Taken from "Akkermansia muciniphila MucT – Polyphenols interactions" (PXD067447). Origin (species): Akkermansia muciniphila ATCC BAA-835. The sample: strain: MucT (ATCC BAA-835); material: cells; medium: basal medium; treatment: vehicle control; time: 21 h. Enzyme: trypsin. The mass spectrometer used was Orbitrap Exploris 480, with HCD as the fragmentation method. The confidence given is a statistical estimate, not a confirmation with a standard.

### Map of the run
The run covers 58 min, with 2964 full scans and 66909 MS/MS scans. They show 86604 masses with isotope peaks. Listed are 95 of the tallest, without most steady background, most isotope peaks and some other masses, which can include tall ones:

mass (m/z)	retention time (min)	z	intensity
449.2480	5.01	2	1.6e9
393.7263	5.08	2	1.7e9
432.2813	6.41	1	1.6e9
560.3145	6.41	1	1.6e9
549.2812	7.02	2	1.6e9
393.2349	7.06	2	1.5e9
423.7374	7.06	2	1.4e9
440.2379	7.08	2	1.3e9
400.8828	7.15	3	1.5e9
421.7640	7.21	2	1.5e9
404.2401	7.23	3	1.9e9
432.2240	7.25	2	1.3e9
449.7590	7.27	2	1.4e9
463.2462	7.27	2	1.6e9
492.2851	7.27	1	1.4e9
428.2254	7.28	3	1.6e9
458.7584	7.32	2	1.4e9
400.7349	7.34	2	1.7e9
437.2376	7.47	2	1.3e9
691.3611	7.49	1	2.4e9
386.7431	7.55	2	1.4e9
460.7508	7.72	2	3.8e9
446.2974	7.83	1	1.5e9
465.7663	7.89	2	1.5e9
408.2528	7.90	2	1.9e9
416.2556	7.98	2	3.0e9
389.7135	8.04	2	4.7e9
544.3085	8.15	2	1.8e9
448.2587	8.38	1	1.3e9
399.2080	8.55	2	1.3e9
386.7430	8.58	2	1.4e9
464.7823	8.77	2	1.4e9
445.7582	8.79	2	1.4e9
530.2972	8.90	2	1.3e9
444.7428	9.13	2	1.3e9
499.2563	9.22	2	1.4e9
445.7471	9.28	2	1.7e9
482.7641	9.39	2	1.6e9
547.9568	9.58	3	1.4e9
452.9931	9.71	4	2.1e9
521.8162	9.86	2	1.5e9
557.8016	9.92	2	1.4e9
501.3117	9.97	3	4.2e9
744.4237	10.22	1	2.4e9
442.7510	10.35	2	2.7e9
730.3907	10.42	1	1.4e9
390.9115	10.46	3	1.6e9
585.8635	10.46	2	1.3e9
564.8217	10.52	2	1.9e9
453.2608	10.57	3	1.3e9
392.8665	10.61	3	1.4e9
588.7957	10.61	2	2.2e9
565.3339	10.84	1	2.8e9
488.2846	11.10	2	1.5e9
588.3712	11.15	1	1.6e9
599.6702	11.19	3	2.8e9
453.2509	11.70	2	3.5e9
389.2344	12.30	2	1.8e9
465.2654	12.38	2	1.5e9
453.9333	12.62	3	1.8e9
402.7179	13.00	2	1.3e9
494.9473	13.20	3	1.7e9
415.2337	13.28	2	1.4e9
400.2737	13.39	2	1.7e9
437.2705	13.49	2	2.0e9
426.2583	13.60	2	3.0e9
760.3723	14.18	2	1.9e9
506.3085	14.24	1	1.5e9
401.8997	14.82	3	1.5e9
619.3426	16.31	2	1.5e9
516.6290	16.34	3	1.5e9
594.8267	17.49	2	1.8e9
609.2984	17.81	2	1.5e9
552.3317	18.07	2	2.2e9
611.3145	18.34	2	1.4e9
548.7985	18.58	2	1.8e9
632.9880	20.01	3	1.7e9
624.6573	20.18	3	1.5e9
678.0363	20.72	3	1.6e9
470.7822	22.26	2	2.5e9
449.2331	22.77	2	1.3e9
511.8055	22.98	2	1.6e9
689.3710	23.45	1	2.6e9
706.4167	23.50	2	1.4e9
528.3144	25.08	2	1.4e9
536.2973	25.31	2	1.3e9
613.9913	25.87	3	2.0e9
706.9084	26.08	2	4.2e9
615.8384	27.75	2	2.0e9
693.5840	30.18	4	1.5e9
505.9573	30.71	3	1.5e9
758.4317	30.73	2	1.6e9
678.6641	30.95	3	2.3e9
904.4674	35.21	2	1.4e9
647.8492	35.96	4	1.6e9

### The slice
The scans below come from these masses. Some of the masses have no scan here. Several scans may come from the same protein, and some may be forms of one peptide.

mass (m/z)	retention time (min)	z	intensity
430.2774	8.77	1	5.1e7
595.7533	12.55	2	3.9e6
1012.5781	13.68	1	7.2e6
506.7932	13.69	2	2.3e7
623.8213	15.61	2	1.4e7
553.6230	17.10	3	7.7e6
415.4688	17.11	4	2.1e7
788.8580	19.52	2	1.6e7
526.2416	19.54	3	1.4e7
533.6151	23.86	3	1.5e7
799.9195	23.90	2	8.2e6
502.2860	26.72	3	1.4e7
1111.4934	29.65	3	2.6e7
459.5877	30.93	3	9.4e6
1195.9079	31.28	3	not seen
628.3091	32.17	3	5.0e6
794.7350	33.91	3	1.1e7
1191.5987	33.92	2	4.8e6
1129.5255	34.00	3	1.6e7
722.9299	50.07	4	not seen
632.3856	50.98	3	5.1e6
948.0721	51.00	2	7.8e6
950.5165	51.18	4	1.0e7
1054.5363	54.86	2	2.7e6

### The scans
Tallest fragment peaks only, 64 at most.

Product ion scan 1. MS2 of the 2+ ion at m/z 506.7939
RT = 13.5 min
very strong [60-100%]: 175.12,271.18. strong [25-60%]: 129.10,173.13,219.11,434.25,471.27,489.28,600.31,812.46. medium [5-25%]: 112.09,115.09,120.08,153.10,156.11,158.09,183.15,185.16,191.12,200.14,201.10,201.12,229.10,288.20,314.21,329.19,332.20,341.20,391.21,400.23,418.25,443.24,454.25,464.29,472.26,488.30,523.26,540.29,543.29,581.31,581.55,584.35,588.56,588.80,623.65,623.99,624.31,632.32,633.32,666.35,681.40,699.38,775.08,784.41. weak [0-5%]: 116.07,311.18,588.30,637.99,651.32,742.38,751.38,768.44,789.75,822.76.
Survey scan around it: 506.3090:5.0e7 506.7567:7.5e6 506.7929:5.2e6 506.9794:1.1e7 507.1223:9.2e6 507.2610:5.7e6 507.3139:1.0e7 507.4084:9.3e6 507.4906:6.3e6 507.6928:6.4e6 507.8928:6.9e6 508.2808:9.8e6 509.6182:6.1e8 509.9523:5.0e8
Candidate sequences:
* TVLVGPNGAGK (confidence 99%)
Protein: ABC transporter related (Amuc_0996, B2UQT9)
Assignments: y1-18 (129.10); a2 (173.13); b2 (201.12); b3 (314.21); y4 (332.20); y6 (543.29); y7 (600.31); b7 (681.40); y8 (699.38); y9 (812.46)

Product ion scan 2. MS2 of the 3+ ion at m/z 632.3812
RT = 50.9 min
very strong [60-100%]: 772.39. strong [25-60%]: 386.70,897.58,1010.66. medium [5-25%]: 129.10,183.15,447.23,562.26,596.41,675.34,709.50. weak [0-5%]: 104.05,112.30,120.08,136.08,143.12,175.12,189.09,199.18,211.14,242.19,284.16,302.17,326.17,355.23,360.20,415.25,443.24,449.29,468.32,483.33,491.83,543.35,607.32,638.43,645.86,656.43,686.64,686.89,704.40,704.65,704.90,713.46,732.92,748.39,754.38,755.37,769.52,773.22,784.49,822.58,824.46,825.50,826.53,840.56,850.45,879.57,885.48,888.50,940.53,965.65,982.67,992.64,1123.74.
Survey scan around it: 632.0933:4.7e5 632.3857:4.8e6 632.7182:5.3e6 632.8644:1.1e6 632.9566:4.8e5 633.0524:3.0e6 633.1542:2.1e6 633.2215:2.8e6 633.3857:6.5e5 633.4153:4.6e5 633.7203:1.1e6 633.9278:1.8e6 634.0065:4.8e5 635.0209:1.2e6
Candidate sequences:
* STLLKILAGIIPIDSGQR (confidence 99%)
Protein: ABC transporter related (Amuc_0996, B2UQT9)
Assignments: y1 (175.12); internal-IP-28 (183.15); b2 (189.09); internal-IP (211.14); internal-LK (242.19); b3-18 (284.16); b3 (302.17); internal-PID (326.17); internal-ILAG (355.23); y3 (360.20); y7^2+ (386.70); b4 (415.25); y8^2+ (443.24); y4 (447.23); b9^2+ (449.29); b5 (543.35); y5 (562.26); b6-18 (638.43); b6 (656.43); y6 (675.34); y7-18 (754.38); y7-17 (755.37); b7 (769.52); y7 (772.39); b8 (840.56); b9-18 (879.57); y8 (885.48); b9 (897.58); a10 (982.67); b10 (1010.66); b11 (1123.74)

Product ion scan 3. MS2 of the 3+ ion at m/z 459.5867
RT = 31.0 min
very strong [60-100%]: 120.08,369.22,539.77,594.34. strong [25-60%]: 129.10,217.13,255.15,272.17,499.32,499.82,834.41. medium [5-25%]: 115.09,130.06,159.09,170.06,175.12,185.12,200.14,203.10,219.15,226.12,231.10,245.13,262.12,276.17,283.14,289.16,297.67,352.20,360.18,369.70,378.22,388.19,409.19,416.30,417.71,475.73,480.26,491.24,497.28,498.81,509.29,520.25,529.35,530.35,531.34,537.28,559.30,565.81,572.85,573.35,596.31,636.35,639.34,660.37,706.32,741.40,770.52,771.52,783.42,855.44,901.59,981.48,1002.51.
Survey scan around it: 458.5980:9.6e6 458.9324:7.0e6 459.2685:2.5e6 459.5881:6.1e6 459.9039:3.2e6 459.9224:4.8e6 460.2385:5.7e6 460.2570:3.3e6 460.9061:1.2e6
Candidate sequences:
* VFKFNFPQPPR (confidence 99%)
Protein: ABC transporter related (Amuc_0996, B2UQT9)
Assignments: F immonium (120.08); y1 (175.12); y3^2+ (185.12); internal-FP-28 (217.13); a2 (219.15); internal-PQ (226.12); internal-FP (245.13); internal-FN (262.12); y2 (272.17); internal-FK (276.17); y5-17^2+ (289.16); y5^2+ (297.67); y3-17 (352.20); y3 (369.22); internal-FNF (409.19); y4-17 (480.26); y4 (497.28); internal-FKFN (537.28); y9^2+ (565.81); y5 (594.34); b5 (636.35); y10^2+ (639.34); y6 (741.40); b6 (783.42); y7 (855.44); y8 (1002.51)

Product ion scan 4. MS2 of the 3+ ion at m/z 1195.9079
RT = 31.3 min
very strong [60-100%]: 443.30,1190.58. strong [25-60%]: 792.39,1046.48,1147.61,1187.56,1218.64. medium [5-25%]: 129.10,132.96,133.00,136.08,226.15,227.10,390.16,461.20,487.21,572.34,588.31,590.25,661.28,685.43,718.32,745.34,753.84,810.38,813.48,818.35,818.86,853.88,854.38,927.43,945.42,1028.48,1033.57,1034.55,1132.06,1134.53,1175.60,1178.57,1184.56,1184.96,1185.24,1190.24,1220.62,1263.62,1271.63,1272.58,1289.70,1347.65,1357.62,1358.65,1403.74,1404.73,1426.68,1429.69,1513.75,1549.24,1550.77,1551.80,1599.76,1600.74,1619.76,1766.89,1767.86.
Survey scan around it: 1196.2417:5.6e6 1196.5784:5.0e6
Candidate sequences:
* TAENANKTDTPEYAEAIDTFNAANGYQLEPKAK (confidence 99%)
Protein: ABC transporter related (Amuc_0996, B2UQT9)
Assignments: y1-18 (129.10); Y immonium (136.08); internal-PK (226.15); internal-PE (227.10); internal-PEY (390.16); y4 (443.30); internal-PEYA (461.20); b5 (487.21); y5 (572.34); internal-PEYAE (590.25); internal-PEYAEA (661.28); y6 (685.43); b13^2+ (718.32); b14-17^2+ (745.34); b14^2+ (753.84); y7 (813.48); b15^2+ (818.35); b16^2+ (853.88); b16^2+ isotope (854.38); b9-18 (927.43); b9 (945.42); b10-18 (1028.48); y9 (1033.57); b10 (1046.48); y10 (1147.61); p-17^3+ (1190.24); p-17^3+ isotope (1190.58); y11 (1218.64); b12 (1272.58); y12 (1289.70); y13 (1403.74); y14 (1550.77); y16 (1766.89)

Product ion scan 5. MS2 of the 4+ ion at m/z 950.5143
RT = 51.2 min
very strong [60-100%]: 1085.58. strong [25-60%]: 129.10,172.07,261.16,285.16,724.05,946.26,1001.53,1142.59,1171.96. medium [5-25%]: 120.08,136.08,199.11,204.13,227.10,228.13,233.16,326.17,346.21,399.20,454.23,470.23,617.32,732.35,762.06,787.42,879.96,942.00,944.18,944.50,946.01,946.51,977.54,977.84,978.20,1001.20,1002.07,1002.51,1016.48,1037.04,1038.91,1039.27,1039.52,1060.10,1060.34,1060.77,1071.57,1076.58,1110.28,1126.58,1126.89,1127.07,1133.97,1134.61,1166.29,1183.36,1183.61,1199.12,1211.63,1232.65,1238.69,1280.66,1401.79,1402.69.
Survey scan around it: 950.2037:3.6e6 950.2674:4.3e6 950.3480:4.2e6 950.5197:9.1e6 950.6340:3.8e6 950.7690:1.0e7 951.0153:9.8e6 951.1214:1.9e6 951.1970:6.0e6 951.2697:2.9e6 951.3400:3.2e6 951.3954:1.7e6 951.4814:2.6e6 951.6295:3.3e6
Candidate sequences: not identified

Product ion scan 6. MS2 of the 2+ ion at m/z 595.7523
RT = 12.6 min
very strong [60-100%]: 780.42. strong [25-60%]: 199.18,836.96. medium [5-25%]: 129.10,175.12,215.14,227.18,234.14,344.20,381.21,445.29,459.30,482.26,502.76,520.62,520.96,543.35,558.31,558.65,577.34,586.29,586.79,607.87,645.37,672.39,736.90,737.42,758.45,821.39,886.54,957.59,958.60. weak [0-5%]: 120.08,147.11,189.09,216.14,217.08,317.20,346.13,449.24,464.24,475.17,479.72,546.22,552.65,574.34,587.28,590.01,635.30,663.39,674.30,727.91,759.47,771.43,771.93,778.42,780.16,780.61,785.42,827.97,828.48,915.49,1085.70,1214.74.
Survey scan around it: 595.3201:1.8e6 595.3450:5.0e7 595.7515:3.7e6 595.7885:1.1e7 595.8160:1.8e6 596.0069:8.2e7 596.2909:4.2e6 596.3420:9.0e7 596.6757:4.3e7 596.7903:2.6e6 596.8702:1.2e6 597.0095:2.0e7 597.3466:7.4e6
Candidate sequences:
* STQDYEYER (confidence 80%)
* anything else (confidence 20%)
Protein: Phosphopantetheine adenylyltransferase (coaD, B2UMK0), if the peptide is right
Assignments: y1 (175.12); b2 (189.09)
Probable second peptide in the scan: ILSEEEKAKLAEKAAR, charge 3, m/z 596.01; its peaks: b2 (227.18); y3 (317.20); y6 (645.37); y7 (758.45); y8 (886.54); y9 (957.59)

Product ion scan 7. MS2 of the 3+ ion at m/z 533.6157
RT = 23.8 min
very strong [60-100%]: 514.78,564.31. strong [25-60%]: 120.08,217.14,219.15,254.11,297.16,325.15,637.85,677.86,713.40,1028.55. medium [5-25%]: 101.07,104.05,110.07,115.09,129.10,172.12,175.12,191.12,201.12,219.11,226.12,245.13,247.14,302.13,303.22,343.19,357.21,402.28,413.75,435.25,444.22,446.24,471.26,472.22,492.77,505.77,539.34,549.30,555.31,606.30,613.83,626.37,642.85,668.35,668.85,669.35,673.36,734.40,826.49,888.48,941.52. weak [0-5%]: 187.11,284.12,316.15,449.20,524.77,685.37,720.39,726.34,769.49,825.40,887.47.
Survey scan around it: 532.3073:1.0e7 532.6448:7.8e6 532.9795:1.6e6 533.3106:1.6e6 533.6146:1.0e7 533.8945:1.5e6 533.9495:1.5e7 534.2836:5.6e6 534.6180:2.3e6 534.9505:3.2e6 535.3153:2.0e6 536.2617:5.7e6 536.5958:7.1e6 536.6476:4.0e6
Candidate sequences:
* MIQELDLAPGERAR (confidence 99%)
Protein: Calcineurin-like phosphoesterase domain-containing protein (Amuc_1081, B2UR22)
Assignments: Q immonium (101.07); M immonium (104.05); y1 (175.12); a2 (217.14); b2 (245.13); y6^2+ (343.19); y8^2+ (435.25); y9^2+ (492.77); y10^2+ (549.30); y11^2+ (613.83); y6-17 (668.35); y12-18^2+ (668.85); y12-17^2+ (669.35); y12^2+ (677.86); y6 (685.37); y13^2+ (734.40)

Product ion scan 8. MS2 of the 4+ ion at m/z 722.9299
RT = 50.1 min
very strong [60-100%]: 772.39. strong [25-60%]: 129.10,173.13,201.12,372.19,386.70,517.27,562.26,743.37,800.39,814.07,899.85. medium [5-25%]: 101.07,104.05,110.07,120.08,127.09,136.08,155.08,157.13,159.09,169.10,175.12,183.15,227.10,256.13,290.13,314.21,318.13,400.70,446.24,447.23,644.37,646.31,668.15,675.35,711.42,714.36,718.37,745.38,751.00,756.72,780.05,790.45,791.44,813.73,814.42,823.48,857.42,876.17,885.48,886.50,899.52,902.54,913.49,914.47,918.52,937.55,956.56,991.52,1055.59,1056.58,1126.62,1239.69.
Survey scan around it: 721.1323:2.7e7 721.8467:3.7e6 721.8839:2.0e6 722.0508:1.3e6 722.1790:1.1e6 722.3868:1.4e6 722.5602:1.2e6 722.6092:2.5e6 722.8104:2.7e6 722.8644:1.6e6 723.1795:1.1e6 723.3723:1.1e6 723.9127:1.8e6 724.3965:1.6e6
Compared with scan 2, the neutral mass is about 993.57 Da heavier. Recurring here: that scan's y1, y4, y5, y6, y7, y7^2+ and y8.
Candidate sequences:
* TVLVGPNGAGKSTLLKILAGIIPIDSGQR (confidence 90%)
Protein: ABC transporter related (Amuc_0996, B2UQT9)
Assignments: Q immonium (101.07); a2 (173.13); y1 (175.12); b2 (201.12); b3 (314.21); y7^2+ (386.70); y4 (447.23); y5 (562.26); y6 (675.35); y7 (772.39); b9-18 (791.44); y8 (885.48); y10 (1055.59); y11 (1126.62); y12 (1239.69)

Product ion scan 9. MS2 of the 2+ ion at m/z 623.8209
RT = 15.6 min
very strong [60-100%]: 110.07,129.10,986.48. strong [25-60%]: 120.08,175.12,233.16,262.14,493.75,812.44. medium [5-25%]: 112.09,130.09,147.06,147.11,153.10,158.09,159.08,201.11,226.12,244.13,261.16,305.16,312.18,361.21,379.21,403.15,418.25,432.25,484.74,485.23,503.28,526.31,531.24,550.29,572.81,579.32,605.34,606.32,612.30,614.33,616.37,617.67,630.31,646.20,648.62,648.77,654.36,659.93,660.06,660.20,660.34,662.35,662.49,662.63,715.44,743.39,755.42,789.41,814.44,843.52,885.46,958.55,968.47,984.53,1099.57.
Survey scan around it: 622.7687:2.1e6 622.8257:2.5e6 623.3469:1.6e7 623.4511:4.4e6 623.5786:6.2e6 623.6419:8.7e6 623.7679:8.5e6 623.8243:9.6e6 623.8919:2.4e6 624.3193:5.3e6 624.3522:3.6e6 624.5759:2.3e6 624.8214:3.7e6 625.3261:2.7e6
Candidate sequences: no reliable match
Part of the spectrum fits: TGEDKVIAAVDK, charge 2, m/z 623.34; its peaks: y1 (147.11); b2 (159.08); y2 (262.14); y3 (361.21); b4 (403.15); y4 (432.25); y5 (503.28); b5 (531.24); y6 (616.37); b6 (630.31); y7 (715.44); b7 (743.39); b8 (814.44); y8 (843.52); b9 (885.46); y9 (958.55); b10 (984.53); b11 (1099.57)

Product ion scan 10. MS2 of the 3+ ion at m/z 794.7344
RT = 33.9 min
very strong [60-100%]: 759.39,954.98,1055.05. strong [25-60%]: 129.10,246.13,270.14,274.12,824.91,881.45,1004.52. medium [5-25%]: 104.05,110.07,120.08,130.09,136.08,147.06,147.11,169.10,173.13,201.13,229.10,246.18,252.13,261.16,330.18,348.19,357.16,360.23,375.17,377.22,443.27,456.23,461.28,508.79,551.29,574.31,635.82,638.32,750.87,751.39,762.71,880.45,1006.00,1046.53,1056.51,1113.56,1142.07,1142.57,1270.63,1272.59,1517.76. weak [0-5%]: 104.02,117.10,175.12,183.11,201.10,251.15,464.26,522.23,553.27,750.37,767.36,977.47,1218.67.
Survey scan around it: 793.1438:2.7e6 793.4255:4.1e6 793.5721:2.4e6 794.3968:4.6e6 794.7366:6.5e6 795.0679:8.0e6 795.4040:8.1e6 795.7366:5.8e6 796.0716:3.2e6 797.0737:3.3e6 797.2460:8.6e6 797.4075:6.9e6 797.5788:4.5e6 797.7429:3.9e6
Candidate sequences:
* VC[Propionamide]TVFLMPPRDTAELSSSMVK (confidence 90%)
Protein: Phosphopantetheine adenylyltransferase (coaD, B2UMK0)
Assignments: M immonium (104.05); F immonium (120.08); y1-18 (129.10); y1-17 (130.09); y1 (147.11); internal-TV-28 (173.13); internal-TV-18 (183.11); internal-MP-28 (201.10); internal-TV (201.13); internal-MP (229.10); a2 (246.13); y2 (246.18); internal-FL (261.16); b2 (274.12); internal-TVF-18 (330.18); internal-TVF (348.19); b3-18 (357.16); internal-VFL (360.23); b3 (375.17); y3 (377.22); b4-18 (456.23); internal-TVFL (461.28); y4 (464.26); internal-C[Propionamide]TVF (522.23); y5 (551.29); y6 (638.32); y14-17^2+ (750.87); y14^2+ (759.39); y15^2+ (824.91); y8 (880.45); y16^2+ (881.45); y17^2+ (954.98); y18^2+ (1004.52); y19-17^2+ (1046.53); y19^2+ (1055.05); y20^2+ (1142.07); y20^2+ isotope (1142.57); y14 (1517.76)

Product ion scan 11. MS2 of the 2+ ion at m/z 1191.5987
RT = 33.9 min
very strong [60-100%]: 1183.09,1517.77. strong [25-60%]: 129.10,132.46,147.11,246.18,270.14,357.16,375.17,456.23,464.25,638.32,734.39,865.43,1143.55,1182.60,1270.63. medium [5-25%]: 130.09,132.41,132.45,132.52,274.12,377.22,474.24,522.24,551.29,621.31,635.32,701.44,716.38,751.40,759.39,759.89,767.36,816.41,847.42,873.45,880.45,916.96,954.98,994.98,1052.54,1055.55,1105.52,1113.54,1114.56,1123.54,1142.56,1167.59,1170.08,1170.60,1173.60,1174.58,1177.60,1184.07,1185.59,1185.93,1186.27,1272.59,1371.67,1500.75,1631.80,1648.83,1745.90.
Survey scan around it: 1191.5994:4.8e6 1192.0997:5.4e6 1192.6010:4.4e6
The same neutral mass as scan 10, in a different charge state and at about the same time. The peaks in common include that scan's y3, y4, y5, y6, y8, y14, y14^2+ and y17^2+.
Candidate sequences:
* VC[Propionamide]TVFLMPPRDTAELSSSMVK (confidence 75%)
* anything else (confidence 25%)
Protein: Phosphopantetheine adenylyltransferase (coaD, B2UMK0), if the peptide is right
Assignments: y1-18 (129.10); y1-17 (130.09); y1 (147.11); y2 (246.18); b2 (274.12); b3-18 (357.16); b3 (375.17); y3 (377.22); b4-18 (456.23); y4 (464.25); b4 (474.24); internal-C[Propionamide]TVF (522.24); y5 (551.29); b5 (621.31); y6 (638.32); b6-18 (716.38); b6 (734.39); y7 (751.40); y14^2+ (759.39); y14^2+ isotope (759.89); b14^2+ (816.41); b7-18 (847.42); b7 (865.43); y8 (880.45); y17^2+ (954.98); b18-17^2+ (994.98); y10 (1052.54); p-18^2+ (1182.60); p-17^2+ (1183.09); y14-17 (1500.75); y14 (1517.77); b14 (1631.80); y15 (1648.83)

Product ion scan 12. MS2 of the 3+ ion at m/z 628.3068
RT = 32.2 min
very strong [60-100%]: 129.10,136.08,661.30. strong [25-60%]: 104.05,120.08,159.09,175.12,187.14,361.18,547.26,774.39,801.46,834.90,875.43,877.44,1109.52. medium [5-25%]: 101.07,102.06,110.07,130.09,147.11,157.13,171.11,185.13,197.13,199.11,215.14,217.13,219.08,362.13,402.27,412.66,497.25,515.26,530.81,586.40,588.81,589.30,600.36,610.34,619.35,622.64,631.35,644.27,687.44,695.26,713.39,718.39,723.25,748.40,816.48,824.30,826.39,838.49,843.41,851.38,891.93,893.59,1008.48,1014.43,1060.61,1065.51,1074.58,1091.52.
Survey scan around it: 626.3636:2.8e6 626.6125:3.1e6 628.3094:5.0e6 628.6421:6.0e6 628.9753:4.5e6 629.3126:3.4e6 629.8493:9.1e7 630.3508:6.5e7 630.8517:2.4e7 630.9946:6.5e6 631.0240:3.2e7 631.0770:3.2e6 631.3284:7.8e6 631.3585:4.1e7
Candidate sequences:
* TLFRETEMTINWGER (confidence 99%)
Protein: ABC transporter related (Amuc_0996, B2UQT9)
Assignments: E immonium (102.06); M immonium (104.05); F immonium (120.08); W immonium (159.09); y1 (175.12); a2 (187.14); b2-18 (197.13); b2 (215.14); y3 (361.18); internal-TINW (515.26); y4 (547.26); p-17^3+ (622.64); y5-17 (644.27); y5 (661.30); b6 (748.40); y6 (774.39); y13-17^2+ (826.39); y13^2+ (834.90); y7 (875.43); b7 (877.44); b8 (1008.48); b9-18 (1091.52); b9 (1109.52)

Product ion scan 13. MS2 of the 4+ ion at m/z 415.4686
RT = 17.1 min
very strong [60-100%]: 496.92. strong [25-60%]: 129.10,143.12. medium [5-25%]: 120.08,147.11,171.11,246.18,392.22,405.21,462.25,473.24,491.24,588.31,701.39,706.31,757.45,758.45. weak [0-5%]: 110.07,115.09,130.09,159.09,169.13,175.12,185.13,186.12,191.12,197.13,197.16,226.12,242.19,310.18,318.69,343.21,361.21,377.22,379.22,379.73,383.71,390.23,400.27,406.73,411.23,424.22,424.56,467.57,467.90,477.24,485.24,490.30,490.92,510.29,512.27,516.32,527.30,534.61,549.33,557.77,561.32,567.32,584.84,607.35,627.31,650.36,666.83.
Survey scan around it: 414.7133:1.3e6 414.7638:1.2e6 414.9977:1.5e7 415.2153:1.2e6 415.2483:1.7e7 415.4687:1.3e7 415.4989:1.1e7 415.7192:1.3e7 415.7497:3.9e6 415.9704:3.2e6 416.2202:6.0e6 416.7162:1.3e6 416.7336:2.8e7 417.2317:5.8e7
Candidate sequences:
* GLAFRESDFHRPAR (confidence 99%)
Protein: ABC transporter related (Amuc_0996, B2UQT9)
Assignments: H immonium (110.07); F immonium (120.08); a2 (143.12); b2 (171.11); y1 (175.12); internal-LA (185.13); y5-17^2+ (310.18); y5^2+ (318.69); y3 (343.21); y6-17^2+ (383.71); y6^2+ (392.22); y10^3+ (424.22); y11^3+ (473.24); y12^3+ (496.92); b5-18 (527.30); y13^3+ (534.61); y9^2+ (557.77); y10-17^2+ (627.31)
Probable second peptide in the scan: IKFTPQGKPVVTDVK, charge 4, m/z 415.00; its peaks: y1 (147.11); b2 (242.19); y2 (246.18); y3 (361.21); y4 (462.25); b4 (490.30); y5 (561.32); y7 (757.45)

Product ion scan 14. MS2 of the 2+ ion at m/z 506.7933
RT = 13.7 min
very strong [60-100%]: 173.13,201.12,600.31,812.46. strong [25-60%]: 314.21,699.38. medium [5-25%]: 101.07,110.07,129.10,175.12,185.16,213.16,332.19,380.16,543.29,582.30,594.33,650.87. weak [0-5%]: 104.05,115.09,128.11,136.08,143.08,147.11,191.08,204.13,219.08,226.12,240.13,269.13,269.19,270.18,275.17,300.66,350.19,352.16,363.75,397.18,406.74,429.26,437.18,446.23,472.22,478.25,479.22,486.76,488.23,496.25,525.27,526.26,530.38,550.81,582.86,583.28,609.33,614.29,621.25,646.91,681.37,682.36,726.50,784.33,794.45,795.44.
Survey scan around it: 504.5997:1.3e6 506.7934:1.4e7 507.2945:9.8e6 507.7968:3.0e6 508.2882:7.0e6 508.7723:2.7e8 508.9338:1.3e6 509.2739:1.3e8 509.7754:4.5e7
Same precursor as scan 1 and at about the same time. The peaks in common include that scan's b2, b3, y4, y6, y7, y8 and y9.
Candidate sequences:
* TVLVGPNGAGK (confidence 99%)
Protein: ABC transporter related (Amuc_0996, B2UQT9)
Assignments: y1-18 (129.10); y1 (147.11); a2 (173.13); internal-VL-28 (185.16); b2 (201.12); y2 (204.13); internal-VL (213.16); internal-GPN (269.13); internal-LVG (270.18); y3 (275.17); y7^2+ (300.66); b3 (314.21); y4 (332.19); y8^2+ (350.19); internal-PNGAG (397.18); y9^2+ (406.74); y5 (446.23); y6-17 (526.26); y6 (543.29); y7-17 (583.28); y7 (600.31); y8-17 (682.36); y8 (699.38); y9-17 (795.44); y9 (812.46)

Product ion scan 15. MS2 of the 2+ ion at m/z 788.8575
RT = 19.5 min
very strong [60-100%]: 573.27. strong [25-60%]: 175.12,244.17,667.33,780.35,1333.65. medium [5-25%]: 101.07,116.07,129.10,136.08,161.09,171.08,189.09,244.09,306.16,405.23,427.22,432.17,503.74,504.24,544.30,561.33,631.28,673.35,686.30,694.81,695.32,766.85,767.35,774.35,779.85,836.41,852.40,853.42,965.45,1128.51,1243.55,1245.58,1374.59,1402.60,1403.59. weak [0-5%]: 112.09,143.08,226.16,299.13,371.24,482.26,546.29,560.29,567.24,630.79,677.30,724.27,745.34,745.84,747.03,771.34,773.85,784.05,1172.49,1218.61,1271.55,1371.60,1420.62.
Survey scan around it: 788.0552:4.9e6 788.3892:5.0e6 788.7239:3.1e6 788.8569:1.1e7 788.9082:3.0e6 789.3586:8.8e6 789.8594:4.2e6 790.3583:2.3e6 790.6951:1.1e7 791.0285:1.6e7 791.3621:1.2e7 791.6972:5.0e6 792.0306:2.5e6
Candidate sequences:
* STQDYEYERVMR (confidence 99%)
Protein: Phosphopantetheine adenylyltransferase (coaD, B2UMK0)
Assignments: Q immonium (101.07); R-17 immonium (112.09); Y immonium (136.08); a2 (161.09); b2-18 (171.08); y1 (175.12); b2 (189.09); internal-QD (244.09); b3-18 (299.13); y2 (306.16); y3 (405.23); y6^2+ (427.22); b4 (432.17); y4-17 (544.30); y4 (561.33); y8^2+ (573.27); y9^2+ (630.79); y9^2+ isotope (631.28); y5-17 (673.35); y10-17^2+ (686.30); y10^2+ (694.81); y10^2+ isotope (695.32); y11^2+ (745.34); y11^2+ isotope (745.84); p-18^2+ (779.85); p-17^2+ (780.35); y6-17 (836.41); y7-17 (965.45); y8-17 (1128.51); b9 (1172.49); y9-17 (1243.55); b10 (1271.55); y10-17 (1371.60); a11 (1374.59); b11 (1402.60); b11 isotope (1403.59)

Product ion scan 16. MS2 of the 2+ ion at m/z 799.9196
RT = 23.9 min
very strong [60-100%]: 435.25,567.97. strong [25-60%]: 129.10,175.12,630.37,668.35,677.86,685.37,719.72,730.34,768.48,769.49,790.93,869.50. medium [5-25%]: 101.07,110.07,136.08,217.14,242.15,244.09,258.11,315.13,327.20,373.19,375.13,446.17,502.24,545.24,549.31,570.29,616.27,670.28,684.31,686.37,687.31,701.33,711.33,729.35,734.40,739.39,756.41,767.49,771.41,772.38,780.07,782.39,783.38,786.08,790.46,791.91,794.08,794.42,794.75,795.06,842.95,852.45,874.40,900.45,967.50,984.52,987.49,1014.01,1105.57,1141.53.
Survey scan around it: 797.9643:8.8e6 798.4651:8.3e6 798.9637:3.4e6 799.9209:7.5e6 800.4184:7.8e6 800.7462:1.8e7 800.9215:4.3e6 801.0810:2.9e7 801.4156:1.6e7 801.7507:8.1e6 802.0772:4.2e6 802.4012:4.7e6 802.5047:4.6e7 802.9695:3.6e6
The same neutral mass as scan 7, in a different charge state and at about the same time. Shared peaks include scan 7's y1, y6, y8^2+, y10^2+, y12^2+ and y13^2+.
Candidate sequences:
* MIQELDLAPGERAR (confidence 99%)
Protein: Calcineurin-like phosphoesterase domain-containing protein (Amuc_1081, B2UR22)
Assignments: Q immonium (101.07); y1 (175.12); a2 (217.14); b3 (373.19); y8^2+ (435.25); b4 (502.24); y10^2+ (549.31); y6-17 (668.35); y12^2+ (677.86); y6 (685.37); b6 (730.34); y13^2+ (734.40); y7-17 (739.39); y7 (756.41); y8 (869.50); y9-17 (967.50); y9 (984.52)

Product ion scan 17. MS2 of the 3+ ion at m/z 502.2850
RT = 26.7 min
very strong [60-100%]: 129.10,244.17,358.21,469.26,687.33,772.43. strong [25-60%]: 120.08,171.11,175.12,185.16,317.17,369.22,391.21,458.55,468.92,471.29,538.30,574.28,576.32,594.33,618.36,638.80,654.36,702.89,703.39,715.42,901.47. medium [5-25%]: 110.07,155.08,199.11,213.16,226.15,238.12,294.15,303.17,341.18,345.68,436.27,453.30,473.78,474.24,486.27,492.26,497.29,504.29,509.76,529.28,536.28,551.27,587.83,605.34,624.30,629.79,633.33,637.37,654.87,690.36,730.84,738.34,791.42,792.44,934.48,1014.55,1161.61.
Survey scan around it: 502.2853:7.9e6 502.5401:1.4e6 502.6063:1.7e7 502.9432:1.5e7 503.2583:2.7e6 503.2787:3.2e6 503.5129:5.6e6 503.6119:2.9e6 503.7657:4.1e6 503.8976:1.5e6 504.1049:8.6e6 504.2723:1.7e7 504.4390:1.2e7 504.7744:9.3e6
Relative to scan 3, this peptide measures about 128.09 Da heavier. Shared peaks include scan 3's y1, y3, y4 and y5.
Candidate sequences:
* KVFKFNFPQPPR (confidence 90%)
Protein: ABC transporter related (Amuc_0996, B2UQT9)
Assignments: F immonium (120.08); y1 (175.12); b3-17 (358.21); y3 (369.22); y4 (497.29); y5 (594.33)

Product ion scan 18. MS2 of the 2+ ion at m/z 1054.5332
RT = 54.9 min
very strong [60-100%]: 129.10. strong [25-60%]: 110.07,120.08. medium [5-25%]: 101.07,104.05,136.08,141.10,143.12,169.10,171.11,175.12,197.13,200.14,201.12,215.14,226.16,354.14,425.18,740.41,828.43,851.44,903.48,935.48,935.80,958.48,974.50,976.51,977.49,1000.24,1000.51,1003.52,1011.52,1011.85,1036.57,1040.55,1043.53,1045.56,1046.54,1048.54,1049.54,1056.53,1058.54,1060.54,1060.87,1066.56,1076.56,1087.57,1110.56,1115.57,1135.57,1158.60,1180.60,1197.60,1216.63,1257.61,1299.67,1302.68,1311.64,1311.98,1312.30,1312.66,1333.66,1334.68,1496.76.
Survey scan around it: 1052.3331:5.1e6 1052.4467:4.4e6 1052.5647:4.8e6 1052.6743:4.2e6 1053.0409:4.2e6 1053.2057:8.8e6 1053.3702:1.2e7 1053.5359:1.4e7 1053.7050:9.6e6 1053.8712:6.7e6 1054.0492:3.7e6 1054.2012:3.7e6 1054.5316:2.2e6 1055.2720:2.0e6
Candidate sequences: unidentified

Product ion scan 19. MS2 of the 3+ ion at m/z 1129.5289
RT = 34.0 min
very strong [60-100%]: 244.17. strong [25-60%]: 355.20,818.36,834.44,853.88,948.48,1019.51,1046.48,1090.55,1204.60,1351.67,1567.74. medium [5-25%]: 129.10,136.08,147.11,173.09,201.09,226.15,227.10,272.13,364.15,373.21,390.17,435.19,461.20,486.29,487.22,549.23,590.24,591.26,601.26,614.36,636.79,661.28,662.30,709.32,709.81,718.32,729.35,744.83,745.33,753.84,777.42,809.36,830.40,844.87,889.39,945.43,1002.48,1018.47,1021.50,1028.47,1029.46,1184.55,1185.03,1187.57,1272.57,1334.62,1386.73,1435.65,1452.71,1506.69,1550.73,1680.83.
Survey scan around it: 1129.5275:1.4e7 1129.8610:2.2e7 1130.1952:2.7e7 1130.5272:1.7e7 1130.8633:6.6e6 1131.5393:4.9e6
Relative to scan 4, this peptide measures about 199.14 Da lighter. Recurring here: that scan's b5, b9, b10, b12, b13^2+, b14^2+, b15^2+ and b16^2+. Shifted by that mass: that scan's y4 to 244.17 (y2 here), y5 to 373.21 (y3 here), y6 to 486.29 (y4 here), y7 to 614.36 (y5 here), y9 to 834.44 (y7 here).
Candidate sequences:
* TAENANKTDTPEYAEAIDTFNAANGYQLEPK (confidence 99%)
Protein: ABC transporter related (Amuc_0996, B2UQT9)
Assignments: y1-18 (129.10); Y immonium (136.08); y1 (147.11); b2 (173.09); internal-AE (201.09); y2-18 (226.15); internal-PE (227.10); y2 (244.17); internal-AEA (272.13); y3-18 (355.20); internal-EYA (364.15); y3 (373.21); internal-PEY (390.17); internal-YAEA (435.19); internal-PEYA (461.20); y4 (486.29); b5 (487.22); internal-PEYAE (590.24); b6 (601.26); y5 (614.36); b12^2+ (636.79); internal-PEYAEA (661.28); b13-18^2+ (709.32); b13-17^2+ (709.81); b13^2+ (718.32); b7 (729.35); b14-18^2+ (744.83); b14-17^2+ (745.33); b14^2+ (753.84); y6 (777.42); b15-18^2+ (809.36); b15^2+ (818.36); b8 (830.40); y7 (834.44); b16-18^2+ (844.87); b16^2+ (853.88); b9 (945.43); y8 (948.48); b19^2+ (1018.47); y9 (1019.51); b10-18 (1028.47); b10-17 (1029.46); b10 (1046.48); y10 (1090.55); y11-17 (1187.57); y11 (1204.60); b12 (1272.57); y12 (1351.67); b13 (1435.65); y13 (1452.71); b14 (1506.69); y14-17 (1550.73); y14 (1567.74); y15 (1680.83)

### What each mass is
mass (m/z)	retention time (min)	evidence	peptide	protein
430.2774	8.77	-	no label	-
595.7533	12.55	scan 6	STQDYEYER (uncertain)	coaD, if the peptide is right
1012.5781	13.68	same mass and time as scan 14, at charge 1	TVLVGPNGAGK	ABC transporter related (B2UQT9)
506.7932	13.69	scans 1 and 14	TVLVGPNGAGK	ABC transporter related (B2UQT9)
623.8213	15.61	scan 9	no label	-
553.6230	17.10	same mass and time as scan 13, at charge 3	GLAFRESDFHRPAR	ABC transporter related (B2UQT9)
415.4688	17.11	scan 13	GLAFRESDFHRPAR	ABC transporter related (B2UQT9)
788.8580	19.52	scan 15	STQDYEYERVMR	coaD
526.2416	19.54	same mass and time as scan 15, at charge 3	STQDYEYERVMR	coaD
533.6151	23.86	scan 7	MIQELDLAPGERAR	Calcineurin-like phosphoesterase domain-containing protein (B2UR22)
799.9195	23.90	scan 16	MIQELDLAPGERAR	Calcineurin-like phosphoesterase domain-containing protein (B2UR22)
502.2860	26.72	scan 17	KVFKFNFPQPPR	ABC transporter related (B2UQT9)
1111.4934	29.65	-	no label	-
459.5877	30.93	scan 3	VFKFNFPQPPR	ABC transporter related (B2UQT9)
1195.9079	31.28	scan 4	TAENANKTDTPEYAEAIDTFNAANGYQLEPKAK	ABC transporter related (B2UQT9)
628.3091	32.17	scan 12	TLFRETEMTINWGER	ABC transporter related (B2UQT9)
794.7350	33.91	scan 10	VC[Propionamide]TVFLMPPRDTAELSSSMVK	coaD
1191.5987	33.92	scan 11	VC[Propionamide]TVFLMPPRDTAELSSSMVK (uncertain)	coaD, if the peptide is right
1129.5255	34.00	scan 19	TAENANKTDTPEYAEAIDTFNAANGYQLEPK	ABC transporter related (B2UQT9)
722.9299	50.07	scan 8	TVLVGPNGAGKSTLLKILAGIIPIDSGQR	ABC transporter related (B2UQT9)
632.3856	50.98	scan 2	STLLKILAGIIPIDSGQR	ABC transporter related (B2UQT9)
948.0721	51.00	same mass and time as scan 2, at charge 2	STLLKILAGIIPIDSGQR	ABC transporter related (B2UQT9)
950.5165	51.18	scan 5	no label	-
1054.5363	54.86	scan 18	no label	-

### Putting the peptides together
- Scans 1, 2, 3, 4, 8, 12, 13, 14, 17 and 19: 9 peptides of ABC transporter related (Amuc_0996, B2UQT9). These scans cover residues 15-29, 101-133, 138-151, 300-311 and 345-373 of its 536 residues.
- Scans 10 and 15: 2 peptides of Phosphopantetheine adenylyltransferase (coaD, B2UMK0). These scans cover residues 93-104 and 114-134 of its 169 residues. Scans 6 and 11 may belong here too.